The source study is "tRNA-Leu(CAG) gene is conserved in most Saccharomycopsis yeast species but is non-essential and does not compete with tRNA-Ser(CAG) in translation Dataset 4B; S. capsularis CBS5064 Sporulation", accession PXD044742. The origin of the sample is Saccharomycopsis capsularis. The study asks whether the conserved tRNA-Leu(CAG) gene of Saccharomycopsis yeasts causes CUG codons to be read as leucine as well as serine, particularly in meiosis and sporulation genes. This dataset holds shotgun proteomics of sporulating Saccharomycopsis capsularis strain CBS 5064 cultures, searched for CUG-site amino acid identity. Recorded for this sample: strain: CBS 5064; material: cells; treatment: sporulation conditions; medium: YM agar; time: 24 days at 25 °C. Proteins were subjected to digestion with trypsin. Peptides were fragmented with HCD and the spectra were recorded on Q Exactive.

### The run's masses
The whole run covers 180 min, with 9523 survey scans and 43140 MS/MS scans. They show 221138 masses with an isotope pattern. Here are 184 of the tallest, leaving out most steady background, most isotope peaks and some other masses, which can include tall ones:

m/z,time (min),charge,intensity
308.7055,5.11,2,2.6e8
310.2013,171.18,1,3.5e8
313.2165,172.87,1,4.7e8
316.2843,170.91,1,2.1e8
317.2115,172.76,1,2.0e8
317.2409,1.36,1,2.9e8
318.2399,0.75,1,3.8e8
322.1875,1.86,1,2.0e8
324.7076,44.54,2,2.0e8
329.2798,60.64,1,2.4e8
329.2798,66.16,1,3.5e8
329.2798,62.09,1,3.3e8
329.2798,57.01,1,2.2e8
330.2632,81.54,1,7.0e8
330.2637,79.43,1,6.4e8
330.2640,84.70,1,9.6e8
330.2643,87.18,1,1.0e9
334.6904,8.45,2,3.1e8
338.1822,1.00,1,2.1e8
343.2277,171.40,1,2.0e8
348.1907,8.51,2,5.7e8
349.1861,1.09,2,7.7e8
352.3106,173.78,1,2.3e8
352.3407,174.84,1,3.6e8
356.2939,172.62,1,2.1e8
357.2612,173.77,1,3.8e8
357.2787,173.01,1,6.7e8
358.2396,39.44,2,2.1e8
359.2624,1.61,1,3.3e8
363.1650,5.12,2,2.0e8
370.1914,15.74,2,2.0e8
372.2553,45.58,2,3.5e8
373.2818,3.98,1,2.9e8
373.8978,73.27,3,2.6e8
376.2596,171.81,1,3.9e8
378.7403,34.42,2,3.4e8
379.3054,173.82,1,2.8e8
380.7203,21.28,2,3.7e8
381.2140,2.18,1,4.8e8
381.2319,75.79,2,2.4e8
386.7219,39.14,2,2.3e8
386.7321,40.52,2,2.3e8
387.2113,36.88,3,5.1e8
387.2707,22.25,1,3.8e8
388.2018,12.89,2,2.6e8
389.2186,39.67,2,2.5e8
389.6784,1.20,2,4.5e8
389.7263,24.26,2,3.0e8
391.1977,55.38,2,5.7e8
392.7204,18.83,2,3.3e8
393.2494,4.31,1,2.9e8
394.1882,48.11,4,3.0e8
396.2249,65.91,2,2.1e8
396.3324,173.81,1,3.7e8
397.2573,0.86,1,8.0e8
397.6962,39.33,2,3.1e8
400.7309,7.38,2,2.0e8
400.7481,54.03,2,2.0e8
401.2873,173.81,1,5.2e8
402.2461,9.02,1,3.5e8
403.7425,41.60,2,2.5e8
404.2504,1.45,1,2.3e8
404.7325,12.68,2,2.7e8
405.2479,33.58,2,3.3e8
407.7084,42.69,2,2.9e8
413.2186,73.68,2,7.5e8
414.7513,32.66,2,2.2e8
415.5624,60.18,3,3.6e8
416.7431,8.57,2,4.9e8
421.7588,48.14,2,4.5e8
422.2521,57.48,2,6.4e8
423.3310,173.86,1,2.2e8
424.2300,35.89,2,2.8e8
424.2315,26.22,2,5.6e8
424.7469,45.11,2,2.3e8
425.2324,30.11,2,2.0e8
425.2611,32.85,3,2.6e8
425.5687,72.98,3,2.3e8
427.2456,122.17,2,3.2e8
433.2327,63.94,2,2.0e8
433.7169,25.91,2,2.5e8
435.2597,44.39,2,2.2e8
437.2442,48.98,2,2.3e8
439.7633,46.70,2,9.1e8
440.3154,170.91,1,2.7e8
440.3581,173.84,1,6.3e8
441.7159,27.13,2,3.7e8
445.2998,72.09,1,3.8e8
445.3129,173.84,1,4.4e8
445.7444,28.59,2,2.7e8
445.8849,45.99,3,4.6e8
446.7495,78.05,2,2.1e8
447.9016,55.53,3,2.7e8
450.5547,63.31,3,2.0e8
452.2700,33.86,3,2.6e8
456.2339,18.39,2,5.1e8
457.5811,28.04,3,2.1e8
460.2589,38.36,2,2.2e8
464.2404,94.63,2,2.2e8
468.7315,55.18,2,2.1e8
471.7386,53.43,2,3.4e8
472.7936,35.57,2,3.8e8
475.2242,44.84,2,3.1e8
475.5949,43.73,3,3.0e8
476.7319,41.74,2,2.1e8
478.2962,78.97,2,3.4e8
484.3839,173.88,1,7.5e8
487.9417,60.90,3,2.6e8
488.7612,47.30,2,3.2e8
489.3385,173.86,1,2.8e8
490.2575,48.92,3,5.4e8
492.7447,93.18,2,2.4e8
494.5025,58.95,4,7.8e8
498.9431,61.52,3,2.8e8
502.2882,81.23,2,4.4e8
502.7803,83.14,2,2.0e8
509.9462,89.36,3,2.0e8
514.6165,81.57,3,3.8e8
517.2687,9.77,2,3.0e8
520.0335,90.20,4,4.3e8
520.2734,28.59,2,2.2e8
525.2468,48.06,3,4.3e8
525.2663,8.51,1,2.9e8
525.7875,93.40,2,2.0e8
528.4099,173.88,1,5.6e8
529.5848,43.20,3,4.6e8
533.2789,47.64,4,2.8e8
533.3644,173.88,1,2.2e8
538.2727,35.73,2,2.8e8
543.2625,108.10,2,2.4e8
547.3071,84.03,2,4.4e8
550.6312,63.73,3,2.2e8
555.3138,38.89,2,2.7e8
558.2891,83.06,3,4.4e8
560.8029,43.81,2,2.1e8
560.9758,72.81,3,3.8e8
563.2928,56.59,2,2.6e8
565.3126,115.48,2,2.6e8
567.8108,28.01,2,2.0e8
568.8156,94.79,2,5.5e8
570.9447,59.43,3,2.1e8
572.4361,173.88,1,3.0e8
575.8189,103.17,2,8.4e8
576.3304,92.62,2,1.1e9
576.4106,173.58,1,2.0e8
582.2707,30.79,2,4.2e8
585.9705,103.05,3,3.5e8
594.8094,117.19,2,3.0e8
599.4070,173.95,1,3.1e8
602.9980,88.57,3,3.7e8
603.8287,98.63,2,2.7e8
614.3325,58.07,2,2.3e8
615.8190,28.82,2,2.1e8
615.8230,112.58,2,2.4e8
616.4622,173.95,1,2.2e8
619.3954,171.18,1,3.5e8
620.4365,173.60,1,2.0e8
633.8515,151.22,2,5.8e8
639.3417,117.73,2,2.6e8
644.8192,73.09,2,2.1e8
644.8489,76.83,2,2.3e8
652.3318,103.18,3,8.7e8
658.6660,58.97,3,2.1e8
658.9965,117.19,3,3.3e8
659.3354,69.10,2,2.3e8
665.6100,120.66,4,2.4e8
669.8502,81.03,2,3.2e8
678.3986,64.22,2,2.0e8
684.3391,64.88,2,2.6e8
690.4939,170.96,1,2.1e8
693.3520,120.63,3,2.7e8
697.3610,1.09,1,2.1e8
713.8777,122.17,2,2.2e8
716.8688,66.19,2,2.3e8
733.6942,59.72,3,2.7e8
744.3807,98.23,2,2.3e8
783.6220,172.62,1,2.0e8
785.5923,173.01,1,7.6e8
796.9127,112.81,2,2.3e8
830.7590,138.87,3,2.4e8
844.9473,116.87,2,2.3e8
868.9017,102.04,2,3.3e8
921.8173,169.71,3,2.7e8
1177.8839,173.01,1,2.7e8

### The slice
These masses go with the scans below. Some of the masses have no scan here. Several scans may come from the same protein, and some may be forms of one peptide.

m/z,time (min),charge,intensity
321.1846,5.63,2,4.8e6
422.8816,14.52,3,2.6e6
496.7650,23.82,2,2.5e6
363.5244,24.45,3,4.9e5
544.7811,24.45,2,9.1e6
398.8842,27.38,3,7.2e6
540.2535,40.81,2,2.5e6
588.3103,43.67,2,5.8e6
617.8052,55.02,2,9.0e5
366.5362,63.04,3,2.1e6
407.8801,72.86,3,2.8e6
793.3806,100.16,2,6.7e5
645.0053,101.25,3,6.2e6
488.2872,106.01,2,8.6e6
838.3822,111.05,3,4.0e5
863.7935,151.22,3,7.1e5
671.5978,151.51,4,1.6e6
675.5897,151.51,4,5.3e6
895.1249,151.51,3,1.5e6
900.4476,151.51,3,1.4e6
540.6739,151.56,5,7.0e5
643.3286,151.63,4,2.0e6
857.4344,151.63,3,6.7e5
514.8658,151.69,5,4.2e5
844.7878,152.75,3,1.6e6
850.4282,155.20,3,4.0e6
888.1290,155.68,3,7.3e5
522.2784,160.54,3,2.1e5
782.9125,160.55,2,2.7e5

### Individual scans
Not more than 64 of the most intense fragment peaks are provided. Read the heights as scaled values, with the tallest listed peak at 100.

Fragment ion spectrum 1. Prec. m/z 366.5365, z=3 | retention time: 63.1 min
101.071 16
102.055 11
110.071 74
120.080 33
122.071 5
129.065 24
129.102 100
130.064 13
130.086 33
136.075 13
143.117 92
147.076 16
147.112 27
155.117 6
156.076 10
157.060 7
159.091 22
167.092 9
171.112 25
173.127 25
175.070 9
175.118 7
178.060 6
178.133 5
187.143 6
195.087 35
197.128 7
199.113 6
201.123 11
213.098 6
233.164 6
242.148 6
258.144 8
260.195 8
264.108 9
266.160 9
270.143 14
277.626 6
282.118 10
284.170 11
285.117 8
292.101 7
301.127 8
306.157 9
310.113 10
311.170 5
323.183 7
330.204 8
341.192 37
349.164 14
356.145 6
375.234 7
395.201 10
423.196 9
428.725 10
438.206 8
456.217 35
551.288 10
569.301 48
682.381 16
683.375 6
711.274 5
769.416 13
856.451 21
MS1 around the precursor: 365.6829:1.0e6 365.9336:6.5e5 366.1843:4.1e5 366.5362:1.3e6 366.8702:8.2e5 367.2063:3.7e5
ID: AGISSLLDGHK, 99%
Protein: GPI-anchor transamidase subunit (DASC09_020430, A0AAV5QIX4, Saccharomycopsis crataegensis)
Peak assignments:
129.10  y1-H2O
110.07  Imm-H
569.30  y5
341.19  y3
456.22  y4
130.09  y1-NH3
147.11  y1
129.07  b2
856.45  y8
682.38  y6
101.07  a2
769.42  y7
284.17  y2
428.73  y8^2
310.11  DGH internal
551.29  y5-H2O
423.20  LDGH internal
266.16  y2-H2O
438.21  y4-H2O
258.14  GIS internal
323.18  y3-H2O
242.15  b3
311.17  b4-H2O

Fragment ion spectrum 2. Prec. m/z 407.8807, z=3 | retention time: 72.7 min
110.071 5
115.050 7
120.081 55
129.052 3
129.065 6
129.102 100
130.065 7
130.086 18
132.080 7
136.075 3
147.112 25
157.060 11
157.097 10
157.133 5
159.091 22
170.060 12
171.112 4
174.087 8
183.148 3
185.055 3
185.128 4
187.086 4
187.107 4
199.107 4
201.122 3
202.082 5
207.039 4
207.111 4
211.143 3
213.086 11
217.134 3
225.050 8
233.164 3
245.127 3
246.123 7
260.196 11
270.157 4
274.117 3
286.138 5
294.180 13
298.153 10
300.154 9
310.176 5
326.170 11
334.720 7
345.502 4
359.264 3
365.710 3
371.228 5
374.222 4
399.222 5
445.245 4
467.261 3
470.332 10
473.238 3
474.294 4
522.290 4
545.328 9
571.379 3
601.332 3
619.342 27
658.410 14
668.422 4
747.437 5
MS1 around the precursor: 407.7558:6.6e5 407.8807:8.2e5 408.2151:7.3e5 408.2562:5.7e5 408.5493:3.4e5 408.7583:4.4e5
ID: NSSWKPDLFK, 99%
Protein: 2,4-dienoyl-CoA reductase [(3E)-enoyl-CoA-producing] (DASC09_056860, A0AAV5QV94, Saccharomycopsis crataegensis)
Peak assignments:
129.10  y1-H2O
120.08  Imm-F
619.34  y5
147.11  y1
159.09  Imm-W
130.09  y1-NH3
294.18  y2
326.17  PDL internal
174.09  a2
202.08  b2
747.44  y6
310.18  y5^2
374.22  y6^2
522.29  y4
473.24  PDLF internal
601.33  y5-H2O
467.26  y7^2
185.06  b2-NH3
365.71  y6-NH3^2

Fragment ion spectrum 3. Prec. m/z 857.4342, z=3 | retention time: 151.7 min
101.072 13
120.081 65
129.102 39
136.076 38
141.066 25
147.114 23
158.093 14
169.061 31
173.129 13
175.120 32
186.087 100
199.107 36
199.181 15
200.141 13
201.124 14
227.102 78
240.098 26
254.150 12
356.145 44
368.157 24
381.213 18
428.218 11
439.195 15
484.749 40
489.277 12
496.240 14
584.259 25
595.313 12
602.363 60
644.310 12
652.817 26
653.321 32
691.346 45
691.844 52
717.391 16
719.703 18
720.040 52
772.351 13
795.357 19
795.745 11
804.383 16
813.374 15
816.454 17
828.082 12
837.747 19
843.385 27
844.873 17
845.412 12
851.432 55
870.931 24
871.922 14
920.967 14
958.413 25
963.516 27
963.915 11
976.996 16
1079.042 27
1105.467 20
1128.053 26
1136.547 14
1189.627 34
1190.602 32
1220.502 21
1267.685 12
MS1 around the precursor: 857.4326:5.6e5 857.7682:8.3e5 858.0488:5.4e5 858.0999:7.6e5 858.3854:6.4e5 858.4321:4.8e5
ID: no confident match

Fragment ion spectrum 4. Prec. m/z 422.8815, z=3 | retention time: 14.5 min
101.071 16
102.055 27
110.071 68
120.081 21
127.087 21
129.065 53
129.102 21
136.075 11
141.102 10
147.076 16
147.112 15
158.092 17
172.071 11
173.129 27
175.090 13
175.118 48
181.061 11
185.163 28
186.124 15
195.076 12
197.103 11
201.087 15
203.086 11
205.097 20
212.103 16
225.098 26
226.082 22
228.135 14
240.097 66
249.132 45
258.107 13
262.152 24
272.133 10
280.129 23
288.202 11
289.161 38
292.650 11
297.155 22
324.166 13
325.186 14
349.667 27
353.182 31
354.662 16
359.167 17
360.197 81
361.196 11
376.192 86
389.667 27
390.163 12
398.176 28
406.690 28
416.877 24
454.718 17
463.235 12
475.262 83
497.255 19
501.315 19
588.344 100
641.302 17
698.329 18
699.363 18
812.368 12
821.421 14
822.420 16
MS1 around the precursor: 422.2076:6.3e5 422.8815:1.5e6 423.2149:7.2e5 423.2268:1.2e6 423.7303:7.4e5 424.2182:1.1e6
ID: QNVLNGGSHAGGR, 99%
Protein: phosphopyruvate hydratase (DASC09_020680, A0AAV5QIS0, Saccharomycopsis crataegensis)
Peak assignments:
360.20  y4
110.07  Imm-H
175.12  y1
249.13  y5^2
289.16  y3
406.69  y9^2
398.18  y9-NH3^2
349.67  y8^2
225.10  b2-H2O
416.88  precursor-H2O^3
226.08  b2-NH3
497.26  y5
698.33  y8
641.30  y7
454.72  y10-NH3^2
158.09  y1-NH3
101.07  a1
324.17  b3-H2O
463.24  y10^2
812.37  y9
292.65  y6^2
272.13  y3-NH3

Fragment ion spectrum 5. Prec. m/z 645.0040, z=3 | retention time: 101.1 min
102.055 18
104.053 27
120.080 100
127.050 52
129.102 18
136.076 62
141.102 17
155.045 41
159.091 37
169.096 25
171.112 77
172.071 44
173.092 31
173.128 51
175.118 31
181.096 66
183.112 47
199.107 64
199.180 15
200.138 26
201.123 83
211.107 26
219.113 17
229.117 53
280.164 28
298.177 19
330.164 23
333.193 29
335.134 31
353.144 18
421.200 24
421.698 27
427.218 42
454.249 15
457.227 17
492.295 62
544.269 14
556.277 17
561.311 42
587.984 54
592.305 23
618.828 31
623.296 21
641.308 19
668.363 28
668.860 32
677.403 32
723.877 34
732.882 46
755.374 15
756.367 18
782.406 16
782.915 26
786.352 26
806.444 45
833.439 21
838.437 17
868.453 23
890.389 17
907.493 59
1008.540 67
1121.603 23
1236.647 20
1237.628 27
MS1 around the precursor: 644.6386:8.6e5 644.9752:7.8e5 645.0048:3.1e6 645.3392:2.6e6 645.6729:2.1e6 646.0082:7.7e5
ID: GNPTVEVDLTTEK[Carbamidomethyl]GLFR, 75%; alternatively none of these, 25%
Protein: phosphopyruvate hydratase (DASC09_020680, A0AAV5QIS0, Saccharomycopsis crataegensis), if the peptide is right
Peak assignments:
120.08  Imm-F
1008.54  y8
492.30  y4
907.49  y7
587.98  y15^3
732.88  y12^2
806.44  y6
172.07  b2
427.22  PTVE internal
561.31  y9^2
155.05  b2-NH3
723.88  y12-H2O^2
668.86  y11^2+i
677.40  y5
175.12  y1
618.83  y10^2
668.36  y11^2
330.16  TVE internal
1236.65  y10
641.31  PTVEVD internal
353.14  b4-NH3
102.06  Imm-E
457.23  EVDL internal
782.41  y13^2
454.25  y7^2

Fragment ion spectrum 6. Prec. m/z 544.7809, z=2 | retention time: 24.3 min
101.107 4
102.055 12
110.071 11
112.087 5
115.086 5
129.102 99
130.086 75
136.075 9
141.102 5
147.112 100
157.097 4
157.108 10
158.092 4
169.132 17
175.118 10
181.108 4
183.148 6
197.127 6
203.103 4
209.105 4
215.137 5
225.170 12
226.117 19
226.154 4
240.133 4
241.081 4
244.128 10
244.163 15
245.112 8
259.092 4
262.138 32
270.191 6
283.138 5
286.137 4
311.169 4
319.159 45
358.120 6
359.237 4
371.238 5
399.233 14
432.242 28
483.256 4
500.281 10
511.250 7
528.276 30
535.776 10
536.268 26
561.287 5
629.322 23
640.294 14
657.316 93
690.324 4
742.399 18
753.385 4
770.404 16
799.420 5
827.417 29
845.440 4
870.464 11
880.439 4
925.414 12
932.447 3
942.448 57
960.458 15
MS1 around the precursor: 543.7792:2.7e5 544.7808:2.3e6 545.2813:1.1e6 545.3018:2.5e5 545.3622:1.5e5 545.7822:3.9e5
ID: RIEEELGDK, 99%
Protein: phosphopyruvate hydratase (DASC09_020680, A0AAV5QIS0, Saccharomycopsis crataegensis)
Peak assignments:
147.11  y1
129.10  y1-H2O
657.32  b5
130.09  y1-NH3
942.45  b8
319.16  y3
262.14  y2
528.28  b4
827.42  b7
432.24  y4
536.27  precursor-NH3^2
629.32  a5
770.40  b6
640.29  b5-NH3
399.23  b3
102.06  Imm-E
925.41  b8-NH3
244.13  y2-H2O
535.78  precursor-H2O^2
500.28  a4
245.11  y2-NH3
511.25  b4-NH3
270.19  b2
371.24  a3
112.09  Imm-R-NH3
561.29  y5
286.14  LGD internal
690.32  y6
259.09  EE internal
101.11  Imm-K
241.08  EE-H2O internal
932.45  y8

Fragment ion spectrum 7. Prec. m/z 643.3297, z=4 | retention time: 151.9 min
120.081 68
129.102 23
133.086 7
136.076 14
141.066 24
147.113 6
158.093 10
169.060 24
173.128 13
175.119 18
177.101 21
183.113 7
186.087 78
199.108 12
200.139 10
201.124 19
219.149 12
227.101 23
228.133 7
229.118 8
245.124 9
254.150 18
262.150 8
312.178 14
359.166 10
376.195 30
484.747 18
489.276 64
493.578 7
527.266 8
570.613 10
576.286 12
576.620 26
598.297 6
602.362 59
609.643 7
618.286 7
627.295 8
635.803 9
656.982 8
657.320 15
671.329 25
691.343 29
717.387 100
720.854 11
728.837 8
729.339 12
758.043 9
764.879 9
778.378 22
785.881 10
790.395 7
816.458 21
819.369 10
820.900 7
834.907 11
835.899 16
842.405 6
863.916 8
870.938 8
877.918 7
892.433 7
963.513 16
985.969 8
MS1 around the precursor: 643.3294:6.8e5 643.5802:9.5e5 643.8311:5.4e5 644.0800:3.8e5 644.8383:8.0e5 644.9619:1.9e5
ID: ANIDGFLVGGASLKPEFVDIINSR with a potassium ion in place of a proton (+37.956 Da) (unlocalised), 90%
Protein: Triosephosphate isomerase (DASC09_015520, A0AAV5QHG6, Saccharomycopsis crataegensis)
Peak assignments:
717.39  y6
186.09  b2
120.08  Imm-F
489.28  y4
602.36  y5
376.20  y3
169.06  b2-NH3
816.46  y7
201.12  SL internal
175.12  y1
963.51  y8
173.13  SL-CO internal
359.17  y3-NH3
200.14  NI-CO internal
158.09  a2
245.12  y2-NH3
758.04  y21^3
229.12  ID internal
870.94  y16^2
262.15  y2
183.11  SL-H2O internal
877.92  b17^2
228.13  NI internal
618.29  b6

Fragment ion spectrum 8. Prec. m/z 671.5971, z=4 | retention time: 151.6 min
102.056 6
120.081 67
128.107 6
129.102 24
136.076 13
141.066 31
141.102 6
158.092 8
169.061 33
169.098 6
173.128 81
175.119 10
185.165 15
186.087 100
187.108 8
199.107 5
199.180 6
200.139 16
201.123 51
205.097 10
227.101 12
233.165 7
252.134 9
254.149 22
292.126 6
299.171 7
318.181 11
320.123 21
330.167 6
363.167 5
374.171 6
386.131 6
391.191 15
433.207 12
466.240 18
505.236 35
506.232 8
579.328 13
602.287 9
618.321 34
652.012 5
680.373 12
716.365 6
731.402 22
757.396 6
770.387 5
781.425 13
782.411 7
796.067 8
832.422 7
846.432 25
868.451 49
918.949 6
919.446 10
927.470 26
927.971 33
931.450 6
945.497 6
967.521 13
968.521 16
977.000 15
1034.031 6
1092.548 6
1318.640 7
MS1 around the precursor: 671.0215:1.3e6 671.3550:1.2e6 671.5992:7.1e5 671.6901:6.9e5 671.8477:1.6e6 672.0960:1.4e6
ID: ANIDGFLVGGASLKPEFVDIINSRE with a sodium ion in place of a proton (+21.982 Da) (unlocalised), 40%; alternatively none of these, 60%
Protein: Triosephosphate isomerase (DASC09_015520, A0AAV5QHG6, Saccharomycopsis crataegensis), if the peptide is right
Peak assignments:
186.09  b2
120.08  Imm-F
505.24  y4
618.32  y5
169.06  b2-NH3
927.97  y17^2+i
927.47  y17^2
846.43  y7
731.40  y6
320.12  DGF internal
391.19  y3
433.21  IDGF internal
318.18  GFL internal
919.45  y17-NH3^2+i
158.09  a2
782.41  y13-H2O^2
299.17  b3
374.17  y3-NH3
102.06  Imm-E
757.40  y21^3
918.95  y17-NH3^2
945.50  y8

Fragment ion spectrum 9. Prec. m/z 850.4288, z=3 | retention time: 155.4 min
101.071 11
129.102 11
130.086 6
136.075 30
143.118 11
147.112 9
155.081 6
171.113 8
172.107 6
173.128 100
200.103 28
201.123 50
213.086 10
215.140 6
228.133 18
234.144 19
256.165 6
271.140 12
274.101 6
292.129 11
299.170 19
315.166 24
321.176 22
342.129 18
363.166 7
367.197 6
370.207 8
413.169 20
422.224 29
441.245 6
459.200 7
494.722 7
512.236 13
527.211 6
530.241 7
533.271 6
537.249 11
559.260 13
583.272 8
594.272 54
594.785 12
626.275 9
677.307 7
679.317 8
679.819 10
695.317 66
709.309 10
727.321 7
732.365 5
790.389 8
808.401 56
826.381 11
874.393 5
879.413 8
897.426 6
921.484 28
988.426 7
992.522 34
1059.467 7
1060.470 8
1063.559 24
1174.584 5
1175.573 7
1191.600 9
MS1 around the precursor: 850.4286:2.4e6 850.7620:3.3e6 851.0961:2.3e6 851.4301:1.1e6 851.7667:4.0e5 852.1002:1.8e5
ID: SINPDEAVAYGAAVQAAILTGDTSSK, 99%
Protein: Heat shock protein 70 (DASC09_056250, A0AAV5QUU3, Saccharomycopsis crataegensis)
Peak assignments:
173.13  a2
695.32  y7
808.40  y8
594.27  y6
201.12  b2
992.52  y10
136.08  Imm-Y
422.22  y4
921.48  y9
200.10  QA internal
1063.56  y11
315.17  b3
321.18  y3
299.17  AVQ internal
234.14  y2
228.13  IN internal
342.13  PDE internal
512.24  PDEAV internal
271.14  QAA internal
101.07  Imm-Q
292.13  AYG internal
129.10  y1-H2O
537.25  y5
143.12  AV-CO internal
213.09  PD internal
709.31  b7-H2O
147.11  y1
370.21  AAVQ internal
583.27  PDEAVA internal
879.41  b9-H2O
171.11  AV internal
790.39  y8-H2O
677.31  y7-H2O
363.17  AYGA internal
727.32  b7
215.14  LT internal
256.17  AAI internal
130.09  y1-NH3
897.43  b9
172.11  QA-CO internal
274.10  TGD internal
1174.58  y12-NH3

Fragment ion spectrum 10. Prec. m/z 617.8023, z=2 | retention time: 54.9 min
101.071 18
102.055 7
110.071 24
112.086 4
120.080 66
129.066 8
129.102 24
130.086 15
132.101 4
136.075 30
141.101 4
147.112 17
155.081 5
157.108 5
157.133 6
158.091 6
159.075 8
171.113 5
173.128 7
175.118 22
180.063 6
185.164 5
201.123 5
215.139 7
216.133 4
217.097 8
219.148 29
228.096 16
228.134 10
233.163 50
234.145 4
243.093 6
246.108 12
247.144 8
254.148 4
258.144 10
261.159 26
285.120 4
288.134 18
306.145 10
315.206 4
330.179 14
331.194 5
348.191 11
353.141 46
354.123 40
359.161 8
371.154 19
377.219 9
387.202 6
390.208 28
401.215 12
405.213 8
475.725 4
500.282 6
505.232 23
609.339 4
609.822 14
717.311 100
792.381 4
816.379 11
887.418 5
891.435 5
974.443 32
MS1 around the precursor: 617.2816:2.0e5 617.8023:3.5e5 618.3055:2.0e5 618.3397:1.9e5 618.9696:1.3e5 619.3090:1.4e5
ID: IFSAVPDDSQR, 99%
Protein: Serine/threonine-protein phosphatase (DASC09_032490, A0AAV5QNA0, Saccharomycopsis crataegensis)
Peak assignments:
717.31  y6
120.08  Imm-F
233.16  a2
974.44  y9
390.21  y3
261.16  b2
505.23  y4
175.12  y1
288.13  FSA-H2O internal
101.07  Imm-Q
330.18  b3-H2O
401.22  b4-H2O
348.19  b3
816.38  y7
258.14  SAV internal
306.15  FSA internal
159.08  SA internal
359.16  y6^2
405.21  FSAV internal
500.28  b5-H2O
158.09  y1-NH3
887.42  y8
157.11  y1-H2O
171.11  AV internal
112.09  Imm-R-NH3

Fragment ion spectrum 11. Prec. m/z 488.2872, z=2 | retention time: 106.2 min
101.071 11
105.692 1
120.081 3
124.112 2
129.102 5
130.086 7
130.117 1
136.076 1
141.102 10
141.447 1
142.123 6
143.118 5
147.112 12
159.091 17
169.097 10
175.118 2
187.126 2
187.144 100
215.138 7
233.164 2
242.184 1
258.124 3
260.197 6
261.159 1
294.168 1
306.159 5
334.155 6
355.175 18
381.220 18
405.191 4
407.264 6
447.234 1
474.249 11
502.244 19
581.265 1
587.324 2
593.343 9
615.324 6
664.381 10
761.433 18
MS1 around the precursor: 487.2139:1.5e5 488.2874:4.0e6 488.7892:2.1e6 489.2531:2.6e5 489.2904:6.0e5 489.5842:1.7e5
ID: TIPAWFIK, 99%
Protein: Isoleucine--tRNA ligase, cytoplasmic (DASC09_033390, A0AAV5QNI8, Saccharomycopsis crataegensis)
Peak assignments:
187.14  a2
502.24  PAWF internal
381.22  y6^2
355.18  PAW internal
761.43  y6
159.09  Imm-W
147.11  y1
141.10  PA-CO internal
664.38  y5
169.10  PA internal
593.34  y4
215.14  b2
130.09  y1-NH3
407.26  y3
334.16  WF internal
615.32  PAWFI internal
260.20  y2
129.10  y1-H2O
306.16  WF-CO internal
405.19  AWF internal
258.12  AW internal
120.08  Imm-F
233.16  FI-CO internal
261.16  FI internal
242.18  y2-H2O

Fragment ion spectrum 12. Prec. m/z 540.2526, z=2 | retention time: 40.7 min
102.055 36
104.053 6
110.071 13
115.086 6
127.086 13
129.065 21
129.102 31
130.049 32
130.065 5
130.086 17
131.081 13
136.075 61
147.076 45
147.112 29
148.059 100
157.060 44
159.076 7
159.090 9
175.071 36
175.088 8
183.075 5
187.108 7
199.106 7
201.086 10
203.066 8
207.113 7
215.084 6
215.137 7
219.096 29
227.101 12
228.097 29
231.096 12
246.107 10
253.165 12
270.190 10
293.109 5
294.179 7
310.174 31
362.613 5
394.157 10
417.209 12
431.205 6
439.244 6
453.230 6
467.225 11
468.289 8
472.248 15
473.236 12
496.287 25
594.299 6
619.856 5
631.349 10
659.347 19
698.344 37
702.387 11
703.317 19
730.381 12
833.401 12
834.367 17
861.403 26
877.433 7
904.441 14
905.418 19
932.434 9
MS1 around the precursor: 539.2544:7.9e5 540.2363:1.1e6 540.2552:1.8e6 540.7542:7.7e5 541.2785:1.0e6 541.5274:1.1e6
ID: SDLRPEYAE, 70%; alternatively none of these, 30%
Protein: H(+)-transporting V0 sector ATPase subunit E (DASC09_040180, A0AAV5QPA5, Saccharomycopsis crataegensis), if the peptide is right
Peak assignments:
148.06  y1
136.08  Imm-Y
698.34  b6
102.06  Imm-E
175.07  a2
130.05  y1-H2O
219.10  y2
861.40  b7
496.29  LRPE internal
472.25  b4
904.44  a8
201.09  y2-H2O
932.43  b8
203.07  b2
877.43  y7
431.21  b7^2

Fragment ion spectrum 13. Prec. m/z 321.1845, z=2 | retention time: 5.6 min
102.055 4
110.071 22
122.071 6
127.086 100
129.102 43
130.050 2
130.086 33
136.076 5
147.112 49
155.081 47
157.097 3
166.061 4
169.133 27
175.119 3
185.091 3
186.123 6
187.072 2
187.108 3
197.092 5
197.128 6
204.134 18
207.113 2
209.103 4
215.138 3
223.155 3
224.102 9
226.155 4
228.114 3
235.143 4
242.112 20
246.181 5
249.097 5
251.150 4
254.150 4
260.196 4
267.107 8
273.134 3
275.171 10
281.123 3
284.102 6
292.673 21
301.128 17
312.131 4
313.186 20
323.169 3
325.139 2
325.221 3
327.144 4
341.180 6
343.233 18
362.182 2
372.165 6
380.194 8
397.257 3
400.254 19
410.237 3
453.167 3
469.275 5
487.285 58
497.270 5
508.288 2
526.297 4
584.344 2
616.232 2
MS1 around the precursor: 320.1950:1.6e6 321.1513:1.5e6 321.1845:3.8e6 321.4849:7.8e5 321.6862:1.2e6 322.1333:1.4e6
ID: GPSGPVK, 99%
Protein: Histone H1 (DASC09_015890, A0AAV5QHY9, Saccharomycopsis crataegensis)
Peak assignments:
127.09  a2
487.29  y5
147.11  y1
155.08  b2
129.10  y1-H2O
130.09  y1-NH3
169.13  PV-CO internal
292.67  y6^2
242.11  b3
400.25  y4
343.23  y3
224.10  b3-H2O
197.13  PV internal
341.18  SGPV internal
246.18  y2
469.28  y5-H2O
235.14  y5-H2O^2
254.15  GPV internal
185.09  PS internal
281.12  b4-H2O
157.10  PS-CO internal
325.22  y3-H2O

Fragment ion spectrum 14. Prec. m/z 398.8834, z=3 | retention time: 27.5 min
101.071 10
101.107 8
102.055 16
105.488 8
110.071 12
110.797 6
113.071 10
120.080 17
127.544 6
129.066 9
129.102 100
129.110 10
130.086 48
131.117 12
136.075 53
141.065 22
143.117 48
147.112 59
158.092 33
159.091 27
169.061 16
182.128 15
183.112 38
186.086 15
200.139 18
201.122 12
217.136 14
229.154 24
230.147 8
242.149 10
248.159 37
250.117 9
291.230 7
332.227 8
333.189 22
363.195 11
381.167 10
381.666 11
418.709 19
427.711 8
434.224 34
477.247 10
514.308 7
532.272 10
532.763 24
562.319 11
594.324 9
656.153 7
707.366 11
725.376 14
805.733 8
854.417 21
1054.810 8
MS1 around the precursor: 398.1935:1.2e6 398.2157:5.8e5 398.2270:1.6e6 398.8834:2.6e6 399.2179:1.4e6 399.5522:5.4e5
ID: IQVEYKGETK, 99%
Protein: a variant or close relative of Heat shock protein 70 (DASC09_056250, A0AAV5QUU3, Saccharomycopsis crataegensis)
Peak assignments:
129.10  y1-H2O
147.11  y1
136.08  Imm-Y
130.09  y1-NH3
248.16  y2
434.22  y4
532.76  y9-NH3^2
854.42  y7
418.71  y7-H2O^2
102.06  Imm-E
725.38  y6
363.20  y6^2
562.32  y5
707.37  y6-H2O
242.15  b2
532.27  y9-H2O^2
101.07  Imm-Q
477.25  y8^2
230.15  y2-H2O
101.11  Imm-K
427.71  y7^2

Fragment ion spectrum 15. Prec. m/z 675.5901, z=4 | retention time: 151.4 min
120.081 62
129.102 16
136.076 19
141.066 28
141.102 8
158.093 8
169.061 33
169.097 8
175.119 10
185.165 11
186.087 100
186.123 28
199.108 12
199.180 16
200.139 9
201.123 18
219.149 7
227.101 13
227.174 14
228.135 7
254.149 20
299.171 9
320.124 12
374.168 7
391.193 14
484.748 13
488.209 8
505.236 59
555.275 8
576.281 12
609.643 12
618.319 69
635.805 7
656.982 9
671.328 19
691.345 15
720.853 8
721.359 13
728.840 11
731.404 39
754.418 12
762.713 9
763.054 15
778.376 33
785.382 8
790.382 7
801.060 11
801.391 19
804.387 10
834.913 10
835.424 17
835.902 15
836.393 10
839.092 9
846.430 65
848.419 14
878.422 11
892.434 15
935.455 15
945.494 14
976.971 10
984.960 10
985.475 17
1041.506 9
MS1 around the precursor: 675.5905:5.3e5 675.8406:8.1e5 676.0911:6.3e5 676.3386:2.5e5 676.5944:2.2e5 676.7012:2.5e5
Relative to scan 7, the neutral mass is about 129.04 Da heavier. Shared peaks include that scan's b2. Moved by the same mass: that scan's y2 to 391.19 (y3 here), y3 to 505.24 (y4 here), y4 to 618.32 (y5 here), y5 to 731.40 (y6 here), y6 to 846.43 (y7 here).
ID: ANIDGFLVGGASLKPEFVDIINSRE and a potassium ion in place of a proton (+37.956 Da), position not fixed by the fragments, 90%
Protein: Triosephosphate isomerase (DASC09_015520, A0AAV5QHG6, Saccharomycopsis crataegensis)
Peak assignments:
186.09  b2
618.32  y5
846.43  y7
120.08  Imm-F
505.24  y4
731.40  y6
169.06  b2-NH3
801.39  y22^3+i
671.33  precursor-NH3^4
201.12  SL internal
199.18  II-CO internal
935.46  y17^2
763.05  y21^3+i
945.49  y8
391.19  y3
227.17  II internal
320.12  DGF internal
801.06  y22^3
878.42  y15^2
984.96  b19^2
804.39  b16^2
762.71  y21^3
200.14  NI-CO internal
1041.51  b20^2
299.17  b3
488.21  y4-NH3
158.09  a2
228.14  NI internal
374.17  y3-NH3
790.38  y13-H2O^2

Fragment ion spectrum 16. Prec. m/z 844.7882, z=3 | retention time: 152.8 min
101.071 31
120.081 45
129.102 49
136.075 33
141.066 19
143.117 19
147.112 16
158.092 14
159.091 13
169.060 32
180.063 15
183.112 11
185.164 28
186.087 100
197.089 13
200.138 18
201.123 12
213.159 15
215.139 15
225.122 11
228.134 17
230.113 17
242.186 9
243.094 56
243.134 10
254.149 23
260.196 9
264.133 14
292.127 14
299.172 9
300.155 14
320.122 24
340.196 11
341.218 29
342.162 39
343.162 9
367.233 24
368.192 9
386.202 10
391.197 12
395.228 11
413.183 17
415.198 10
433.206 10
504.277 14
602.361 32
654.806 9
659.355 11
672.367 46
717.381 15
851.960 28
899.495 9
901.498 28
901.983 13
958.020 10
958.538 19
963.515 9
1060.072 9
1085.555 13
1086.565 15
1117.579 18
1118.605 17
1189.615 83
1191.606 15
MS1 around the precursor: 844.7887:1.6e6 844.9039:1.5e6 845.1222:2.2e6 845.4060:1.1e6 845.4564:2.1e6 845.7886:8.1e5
Against scan 7, the neutral mass is about 37.95 Da lighter. The peaks in common include scan 7's b2, y5, y6 and y8. Shifted by that mass, divided by the ion's charge: scan 7's y16^2 to 851.96.
ID: ANIDGFLVGGASLKPEFVDIINSR, 90%
Protein: Triosephosphate isomerase (DASC09_015520, A0AAV5QHG6, Saccharomycopsis crataegensis)
Peak assignments:
186.09  b2
1189.62  y10
672.37  b14^2
120.08  Imm-F
169.06  b2-NH3
602.36  y5
341.22  IIN internal
851.96  y16^2
901.50  y17^2
320.12  DGF internal
1117.58  y21^2
717.38  y6
158.09  a2
659.36  y11^2
958.02  y18^2
433.21  IDGF internal
299.17  b3
899.50  b18-H2O^2
343.16  NID internal
963.52  y8
1060.07  y20^2

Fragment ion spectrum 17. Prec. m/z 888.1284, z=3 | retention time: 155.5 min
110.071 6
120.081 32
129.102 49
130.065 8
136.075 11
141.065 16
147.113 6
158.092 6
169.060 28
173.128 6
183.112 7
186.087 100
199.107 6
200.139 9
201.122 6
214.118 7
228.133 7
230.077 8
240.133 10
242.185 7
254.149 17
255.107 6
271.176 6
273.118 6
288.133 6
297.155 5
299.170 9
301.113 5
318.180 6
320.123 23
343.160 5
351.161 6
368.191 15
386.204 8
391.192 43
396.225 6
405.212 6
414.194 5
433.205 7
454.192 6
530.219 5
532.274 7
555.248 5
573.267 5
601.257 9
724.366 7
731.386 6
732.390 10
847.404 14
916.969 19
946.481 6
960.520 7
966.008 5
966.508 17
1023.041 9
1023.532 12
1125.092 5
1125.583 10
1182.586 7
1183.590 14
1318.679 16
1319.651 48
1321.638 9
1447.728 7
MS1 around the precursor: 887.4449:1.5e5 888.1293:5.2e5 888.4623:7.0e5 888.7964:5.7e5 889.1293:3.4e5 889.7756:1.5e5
Compared with scan 15, this peptide measures about 36.97 Da lighter. Recurring here: scan 15's b2, b3 and y3. Moved by the same mass, divided by the ion's charge: scan 15's y17^2 to 916.97.
ID: ANIDGFLVGGASLKPEFVDIIN[Deamidated]SRE, 98%
Protein: Triosephosphate isomerase (DASC09_015520, A0AAV5QHG6, Saccharomycopsis crataegensis)
Peak assignments:
186.09  b2
1319.65  y11
391.19  y3
120.08  Imm-F
169.06  b2-NH3
320.12  DGF internal
916.97  y17^2
966.51  y18^2
847.40  y7
732.39  y6
200.14  NI-CO internal
601.26  b6-NH3
299.17  b3
1023.04  y19^2
386.20  a4
433.21  IDGF internal
183.11  SL-H2O internal
242.19  LK internal
214.12  VGG internal
228.13  NI internal
1182.59  y22^2
724.37  y12^2
1447.73  y12
273.12  GGAS internal
454.19  b5-NH3
318.18  GFL internal
271.18  a3
201.12  SL internal
731.39  b7
946.48  y8
158.09  a2
173.13  SL-CO internal
414.19  b4
966.01  b19^2
343.16  NID internal
1125.09  y21^2

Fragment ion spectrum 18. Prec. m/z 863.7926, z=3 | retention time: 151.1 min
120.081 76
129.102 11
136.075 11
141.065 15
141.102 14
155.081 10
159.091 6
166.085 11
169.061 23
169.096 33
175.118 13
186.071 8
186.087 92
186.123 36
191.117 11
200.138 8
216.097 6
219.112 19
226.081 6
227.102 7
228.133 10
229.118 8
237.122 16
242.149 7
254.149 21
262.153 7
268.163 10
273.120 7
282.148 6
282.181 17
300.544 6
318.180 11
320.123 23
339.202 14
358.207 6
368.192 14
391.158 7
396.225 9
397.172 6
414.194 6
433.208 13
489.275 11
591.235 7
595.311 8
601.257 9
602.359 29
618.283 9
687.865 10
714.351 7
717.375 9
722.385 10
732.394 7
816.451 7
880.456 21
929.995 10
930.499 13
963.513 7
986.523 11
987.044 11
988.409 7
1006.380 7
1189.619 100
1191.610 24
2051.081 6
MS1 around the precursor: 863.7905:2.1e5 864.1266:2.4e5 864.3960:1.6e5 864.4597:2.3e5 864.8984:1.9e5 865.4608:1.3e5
Compared with scan 16, this peptide measures about 57.01 Da heavier. Recurring here: scan 16's b2, y5, y6, y8 and y10. Shifted by that mass, divided by the ion's charge: that scan's y11^2 to 687.87, y16^2 to 880.46, y17^2 to 930.00, y18^2 to 986.52.
ID: ANIDGFLVGGASLK[Carbamidomethyl]PEFVDIINSR, 90%
Protein: Triosephosphate isomerase (DASC09_015520, A0AAV5QHG6, Saccharomycopsis crataegensis)
Peak assignments:
1189.62  y10
186.09  b2
120.08  Imm-F
602.36  y5
320.12  DGF internal
169.06  b2-NH3
880.46  y16^2
433.21  IDGF internal
930.50  y17^2+i
175.12  y1
489.28  y4
986.52  y18^2
318.18  GFL internal
687.87  y11^2
228.13  NI internal
930.00  y17^2
618.28  b6
601.26  b6-NH3
717.38  y6
595.31  y10^2
229.12  ID internal
200.14  NI-CO internal
816.45  y7
963.51  y8
262.15  y2
227.10  PE internal
714.35  b7-NH3
282.15  b3-NH3
397.17  b4-NH3
216.10  GAS internal
414.19  b4

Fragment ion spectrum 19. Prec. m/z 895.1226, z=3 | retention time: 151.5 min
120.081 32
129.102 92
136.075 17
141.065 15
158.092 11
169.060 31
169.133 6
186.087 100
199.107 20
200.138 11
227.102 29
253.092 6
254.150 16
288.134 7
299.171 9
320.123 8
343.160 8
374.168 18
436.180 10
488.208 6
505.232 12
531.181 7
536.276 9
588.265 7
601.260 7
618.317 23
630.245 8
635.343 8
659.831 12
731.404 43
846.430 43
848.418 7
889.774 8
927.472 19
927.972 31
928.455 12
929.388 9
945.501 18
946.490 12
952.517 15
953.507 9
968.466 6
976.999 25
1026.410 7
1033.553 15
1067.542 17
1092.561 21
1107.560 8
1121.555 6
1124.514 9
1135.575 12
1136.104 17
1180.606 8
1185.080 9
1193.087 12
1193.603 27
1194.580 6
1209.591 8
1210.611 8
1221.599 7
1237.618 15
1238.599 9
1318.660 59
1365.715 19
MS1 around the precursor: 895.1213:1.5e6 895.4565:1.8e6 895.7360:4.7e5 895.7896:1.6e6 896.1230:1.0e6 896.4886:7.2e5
Against scan 15, the neutral mass is about 15.99 Da lighter. Recurring here: that scan's b2, b3, y4, y5, y6, y7 and y8.
ID: ANIDGFLVGGASLKPEFVDIINSRE + a sodium ion in place of a proton (+21.982 Da) (site open), 90%
Protein: Triosephosphate isomerase (DASC09_015520, A0AAV5QHG6, Saccharomycopsis crataegensis)
Peak assignments:
186.09  b2
1318.66  y11
846.43  y7
731.40  y6
120.08  Imm-F
169.06  b2-NH3
227.10  PE internal
977.00  b19^2
618.32  y5
1092.56  y9
199.11  PE-CO internal
927.47  y8-H2O
1365.72  b14
374.17  y3-NH3
945.50  y8
1237.62  b13
1193.09  y22^2
505.23  y4
659.83  y11^2
928.46  y8-NH3
158.09  a2
436.18  b4
299.17  b3
1124.51  b12
1221.60  y10
588.27  PEFVD internal
968.47  b19-NH3^2
488.21  y4-NH3

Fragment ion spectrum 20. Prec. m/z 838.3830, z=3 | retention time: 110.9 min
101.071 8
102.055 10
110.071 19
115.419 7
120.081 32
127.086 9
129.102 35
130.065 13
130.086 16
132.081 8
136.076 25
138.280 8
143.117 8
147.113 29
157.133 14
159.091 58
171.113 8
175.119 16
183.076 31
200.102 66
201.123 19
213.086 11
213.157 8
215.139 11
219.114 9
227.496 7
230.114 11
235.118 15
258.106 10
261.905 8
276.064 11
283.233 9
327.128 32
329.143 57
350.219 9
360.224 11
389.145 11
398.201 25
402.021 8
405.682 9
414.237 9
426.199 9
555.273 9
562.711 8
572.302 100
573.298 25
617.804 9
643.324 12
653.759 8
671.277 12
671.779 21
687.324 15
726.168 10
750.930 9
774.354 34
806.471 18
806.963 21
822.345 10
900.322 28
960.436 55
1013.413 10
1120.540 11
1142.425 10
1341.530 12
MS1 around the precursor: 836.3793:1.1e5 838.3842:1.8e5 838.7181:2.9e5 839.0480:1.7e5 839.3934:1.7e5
ID: AQEIPHEGGFC[Carbamidomethyl]DLVWSDPDNVK, 90%
Protein: Serine/threonine-protein phosphatase (DASC09_032490, A0AAV5QNA0, Saccharomycopsis crataegensis)
Peak assignments:
572.30  y5
200.10  b2
159.09  Imm-W
329.14  b3
960.44  y8
129.10  y1-H2O
774.35  y7
120.08  Imm-F
327.13  PDN internal
183.08  b2-NH3
147.11  y1
110.07  Imm-H
130.09  y1-NH3
235.12  PH internal
687.32  y6
1341.53  b12
671.28  b12^2
230.11  QE-CO internal
360.22  y3
213.09  DP internal
276.06  C[Carbamidomethyl]D internal
389.15  C[Carbamidomethyl]DL internal
258.11  QE internal
102.06  Imm-E
555.27  y5-NH3
426.20  PDNV internal
213.16  LV internal
101.07  Imm-Q

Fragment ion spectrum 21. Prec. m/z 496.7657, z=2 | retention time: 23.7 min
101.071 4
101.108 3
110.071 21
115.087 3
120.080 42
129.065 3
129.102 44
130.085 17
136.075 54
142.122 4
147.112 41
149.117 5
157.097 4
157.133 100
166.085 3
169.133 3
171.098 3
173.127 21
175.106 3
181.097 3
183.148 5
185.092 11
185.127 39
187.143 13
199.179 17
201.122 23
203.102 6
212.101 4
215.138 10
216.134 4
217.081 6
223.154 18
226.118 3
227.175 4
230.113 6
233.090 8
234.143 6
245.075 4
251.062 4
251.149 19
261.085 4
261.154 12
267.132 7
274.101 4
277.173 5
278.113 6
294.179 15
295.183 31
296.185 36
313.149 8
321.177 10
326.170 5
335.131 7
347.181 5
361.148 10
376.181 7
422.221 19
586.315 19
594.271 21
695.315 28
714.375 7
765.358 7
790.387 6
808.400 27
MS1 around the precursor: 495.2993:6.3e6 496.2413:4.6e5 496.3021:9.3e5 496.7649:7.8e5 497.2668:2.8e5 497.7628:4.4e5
Against scan 9, this peptide measures about 1556.75 Da lighter. Shared peaks include scan 9's y1, y2, y3, y4, y6, y7 and y8.
ID: AILTGDTSSK, 99%
Protein: Heat shock protein 70 (DASC09_056250, A0AAV5QUU3, Saccharomycopsis crataegensis)
Peak assignments:
157.13  a2
129.10  y1-H2O
147.11  y1
185.13  b2
695.32  y7
808.40  y8
594.27  y6
422.22  y4
130.09  y1-NH3
321.18  y3
234.14  y2
790.39  y8-H2O
274.10  TGD internal
216.13  y2-H2O
101.11  Imm-K

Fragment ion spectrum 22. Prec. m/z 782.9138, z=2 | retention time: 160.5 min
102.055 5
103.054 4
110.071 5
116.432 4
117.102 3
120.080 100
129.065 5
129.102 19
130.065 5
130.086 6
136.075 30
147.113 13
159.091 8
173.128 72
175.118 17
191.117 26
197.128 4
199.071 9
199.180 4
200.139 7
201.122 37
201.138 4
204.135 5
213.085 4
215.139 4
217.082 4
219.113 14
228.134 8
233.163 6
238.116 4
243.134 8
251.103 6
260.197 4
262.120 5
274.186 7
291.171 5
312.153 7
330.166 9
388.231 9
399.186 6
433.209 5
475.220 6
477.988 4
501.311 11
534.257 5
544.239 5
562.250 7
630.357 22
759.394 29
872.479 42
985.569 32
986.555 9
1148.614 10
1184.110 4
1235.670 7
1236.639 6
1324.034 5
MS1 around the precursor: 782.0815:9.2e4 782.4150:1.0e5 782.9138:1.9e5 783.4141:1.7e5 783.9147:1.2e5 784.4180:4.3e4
ID: SLESYILEELNVR, 99%
Protein: Isoleucine--tRNA ligase, cytoplasmic (DASC09_033390, A0AAV5QNI8, Saccharomycopsis crataegensis)
Peak assignments:
173.13  a2
872.48  y7
201.12  b2
985.57  y8
136.08  Imm-Y
759.39  y6
630.36  y5
175.12  y1
501.31  y4
1148.61  y9
388.23  y3
199.07  ES-H2O internal
330.17  b3
243.13  LE internal
228.13  LN internal
274.19  y2
1235.67  y10
200.14  LN-CO internal
562.25  b5-H2O
312.15  b3-H2O
399.19  b4-H2O
251.10  SY internal
102.06  Imm-E
215.14  LE-CO internal
217.08  ES internal

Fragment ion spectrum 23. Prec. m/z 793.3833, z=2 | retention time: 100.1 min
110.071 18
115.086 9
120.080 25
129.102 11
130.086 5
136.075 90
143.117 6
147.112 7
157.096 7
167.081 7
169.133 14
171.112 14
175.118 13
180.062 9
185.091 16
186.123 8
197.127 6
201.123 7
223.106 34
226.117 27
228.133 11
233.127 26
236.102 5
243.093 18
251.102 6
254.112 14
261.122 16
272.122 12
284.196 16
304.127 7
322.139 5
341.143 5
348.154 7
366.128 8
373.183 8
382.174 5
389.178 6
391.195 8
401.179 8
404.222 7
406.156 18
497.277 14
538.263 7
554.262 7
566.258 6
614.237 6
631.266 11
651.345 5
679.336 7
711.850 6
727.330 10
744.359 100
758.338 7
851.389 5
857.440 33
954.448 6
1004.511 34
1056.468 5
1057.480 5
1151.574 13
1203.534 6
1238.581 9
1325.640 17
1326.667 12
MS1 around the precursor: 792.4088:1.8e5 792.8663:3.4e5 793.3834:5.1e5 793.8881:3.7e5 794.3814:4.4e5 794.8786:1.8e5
ID: YPSSFFLPNE[Methyl]NTR, 70%; alternatively none of these, 30%
Protein: Mannosyltransferase (DASC09_051210, A0AAV5QSV5, Saccharomycopsis crataegensis), if the peptide is right
Peak assignments:
744.36  y6
136.08  Imm-Y
1004.51  y8
857.44  y7
233.13  a2
120.08  Imm-F
1325.64  y11
261.12  b2
185.09  PS internal
254.11  PSS-H2O internal
1151.57  y9
175.12  y1
272.12  PSS internal
727.33  y6-NH3
373.18  y3-NH3
167.08  PS-H2O internal
348.15  b3
304.13  SSF-H2O internal
157.10  PS-CO internal
566.26  PSSFF internal
711.85  y12^2
322.14  SSF internal
382.17  SFF internal

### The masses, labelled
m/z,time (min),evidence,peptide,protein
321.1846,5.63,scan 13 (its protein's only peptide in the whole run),GPSGPVK,Histone H1 (A0AAV5QHY9) (rests on one peptide)
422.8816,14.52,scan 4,QNVLNGGSHAGGR,phosphopyruvate hydratase (A0AAV5QIS0)
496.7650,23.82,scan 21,AILTGDTSSK,Heat shock protein 70 (A0AAV5QUU3)
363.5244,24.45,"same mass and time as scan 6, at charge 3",RIEEELGDK,phosphopyruvate hydratase (A0AAV5QIS0)
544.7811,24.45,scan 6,RIEEELGDK,phosphopyruvate hydratase (A0AAV5QIS0)
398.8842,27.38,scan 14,IQVEYKGETK,a variant or close relative of Heat shock protein 70 (A0AAV5QUU3)
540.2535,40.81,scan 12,SDLRPEYAE (uncertain),"H(+)-transporting V0 sector ATPase subunit E (A0AAV5QPA5), if the peptide is right"
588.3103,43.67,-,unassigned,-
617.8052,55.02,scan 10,IFSAVPDDSQR,Serine/threonine-protein phosphatase (A0AAV5QNA0)
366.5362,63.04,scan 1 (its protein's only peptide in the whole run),AGISSLLDGHK,GPI-anchor transamidase subunit (A0AAV5QIX4) (rests on one peptide)
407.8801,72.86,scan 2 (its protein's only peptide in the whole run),NSSWKPDLFK,"2,4-dienoyl-CoA reductase [(3E)-enoyl-CoA-producing] (A0AAV5QV94) (rests on one peptide)"
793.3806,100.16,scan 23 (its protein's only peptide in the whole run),YPSSFFLPNE[Methyl]NTR (uncertain),"Mannosyltransferase (A0AAV5QSV5), if the peptide is right (rests on one peptide)"
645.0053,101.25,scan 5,GNPTVEVDLTTEK[Carbamidomethyl]GLFR (uncertain),"phosphopyruvate hydratase (A0AAV5QIS0), if the peptide is right"
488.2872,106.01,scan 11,TIPAWFIK,"Isoleucine--tRNA ligase, cytoplasmic (A0AAV5QNI8)"
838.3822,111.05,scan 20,AQEIPHEGGFC[Carbamidomethyl]DLVWSDPDNVK,Serine/threonine-protein phosphatase (A0AAV5QNA0)
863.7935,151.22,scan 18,ANIDGFLVGGASLK[Carbamidomethyl]PEFVDIINSR,Triosephosphate isomerase (A0AAV5QHG6)
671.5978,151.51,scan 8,"ANIDGFLVGGASLKPEFVDIINSRE and a sodium ion in place of a proton (+21.982 Da), position not fixed by the fragments (only a guess)","Triosephosphate isomerase (A0AAV5QHG6), if the peptide is right"
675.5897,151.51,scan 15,"ANIDGFLVGGASLKPEFVDIINSRE and a potassium ion in place of a proton (+37.956 Da), position not fixed by the fragments",Triosephosphate isomerase (A0AAV5QHG6)
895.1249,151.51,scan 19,ANIDGFLVGGASLKPEFVDIINSRE with a sodium ion in place of a proton (+21.982 Da); the site is not settled,Triosephosphate isomerase (A0AAV5QHG6)
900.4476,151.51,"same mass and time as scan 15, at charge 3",ANIDGFLVGGASLKPEFVDIINSRE + a potassium ion in place of a proton (+37.956 Da) (site open),Triosephosphate isomerase (A0AAV5QHG6)
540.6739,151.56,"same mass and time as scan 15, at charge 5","ANIDGFLVGGASLKPEFVDIINSRE, carrying a potassium ion in place of a proton (+37.956 Da) at an undetermined site",Triosephosphate isomerase (A0AAV5QHG6)
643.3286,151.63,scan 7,ANIDGFLVGGASLKPEFVDIINSR with a potassium ion in place of a proton (+37.956 Da) (unlocalised),Triosephosphate isomerase (A0AAV5QHG6)
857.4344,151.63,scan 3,unassigned,-
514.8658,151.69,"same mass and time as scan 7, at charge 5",ANIDGFLVGGASLKPEFVDIINSR + a potassium ion in place of a proton (+37.956 Da) (site open),Triosephosphate isomerase (A0AAV5QHG6)
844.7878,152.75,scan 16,ANIDGFLVGGASLKPEFVDIINSR,Triosephosphate isomerase (A0AAV5QHG6)
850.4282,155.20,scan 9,SINPDEAVAYGAAVQAAILTGDTSSK,Heat shock protein 70 (A0AAV5QUU3)
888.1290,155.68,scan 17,ANIDGFLVGGASLKPEFVDIIN[Deamidated]SRE,Triosephosphate isomerase (A0AAV5QHG6)
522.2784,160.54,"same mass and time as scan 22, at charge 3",SLESYILEELNVR,"Isoleucine--tRNA ligase, cytoplasmic (A0AAV5QNI8)"
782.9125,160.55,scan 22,SLESYILEELNVR,"Isoleucine--tRNA ligase, cytoplasmic (A0AAV5QNI8)"

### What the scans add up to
- Scans 4 and 6: 2 peptides of phosphopyruvate hydratase (DASC09_020680, A0AAV5QIS0, Saccharomycopsis crataegensis). These scans cover residues 151-163 and 414-422 of its 436 residues. Scan 5 may belong here too.
- Scans 7, 15, 16, 17, 18 and 19: 2 peptides of Triosephosphate isomerase (DASC09_015520, A0AAV5QHG6, Saccharomycopsis crataegensis). These scans cover residues 227-251 of its 251 residues. Scan 8 may belong here too.
- Scans 9, 14 and 21: 3 peptides of Heat shock protein 70 (DASC09_056250, A0AAV5QUU3, Saccharomycopsis crataegensis) or of its close relatives.
- Scans 10 and 20: 2 peptides of Serine/threonine-protein phosphatase (DASC09_032490, A0AAV5QNA0, Saccharomycopsis crataegensis). These scans cover residues 184-205 and 287-297 of its 310 residues.
- Scans 11 and 22: 2 peptides of Isoleucine--tRNA ligase, cytoplasmic (DASC09_033390, A0AAV5QNI8, Saccharomycopsis crataegensis). These scans cover residues 414-421 and 868-880 of its 1074 residues.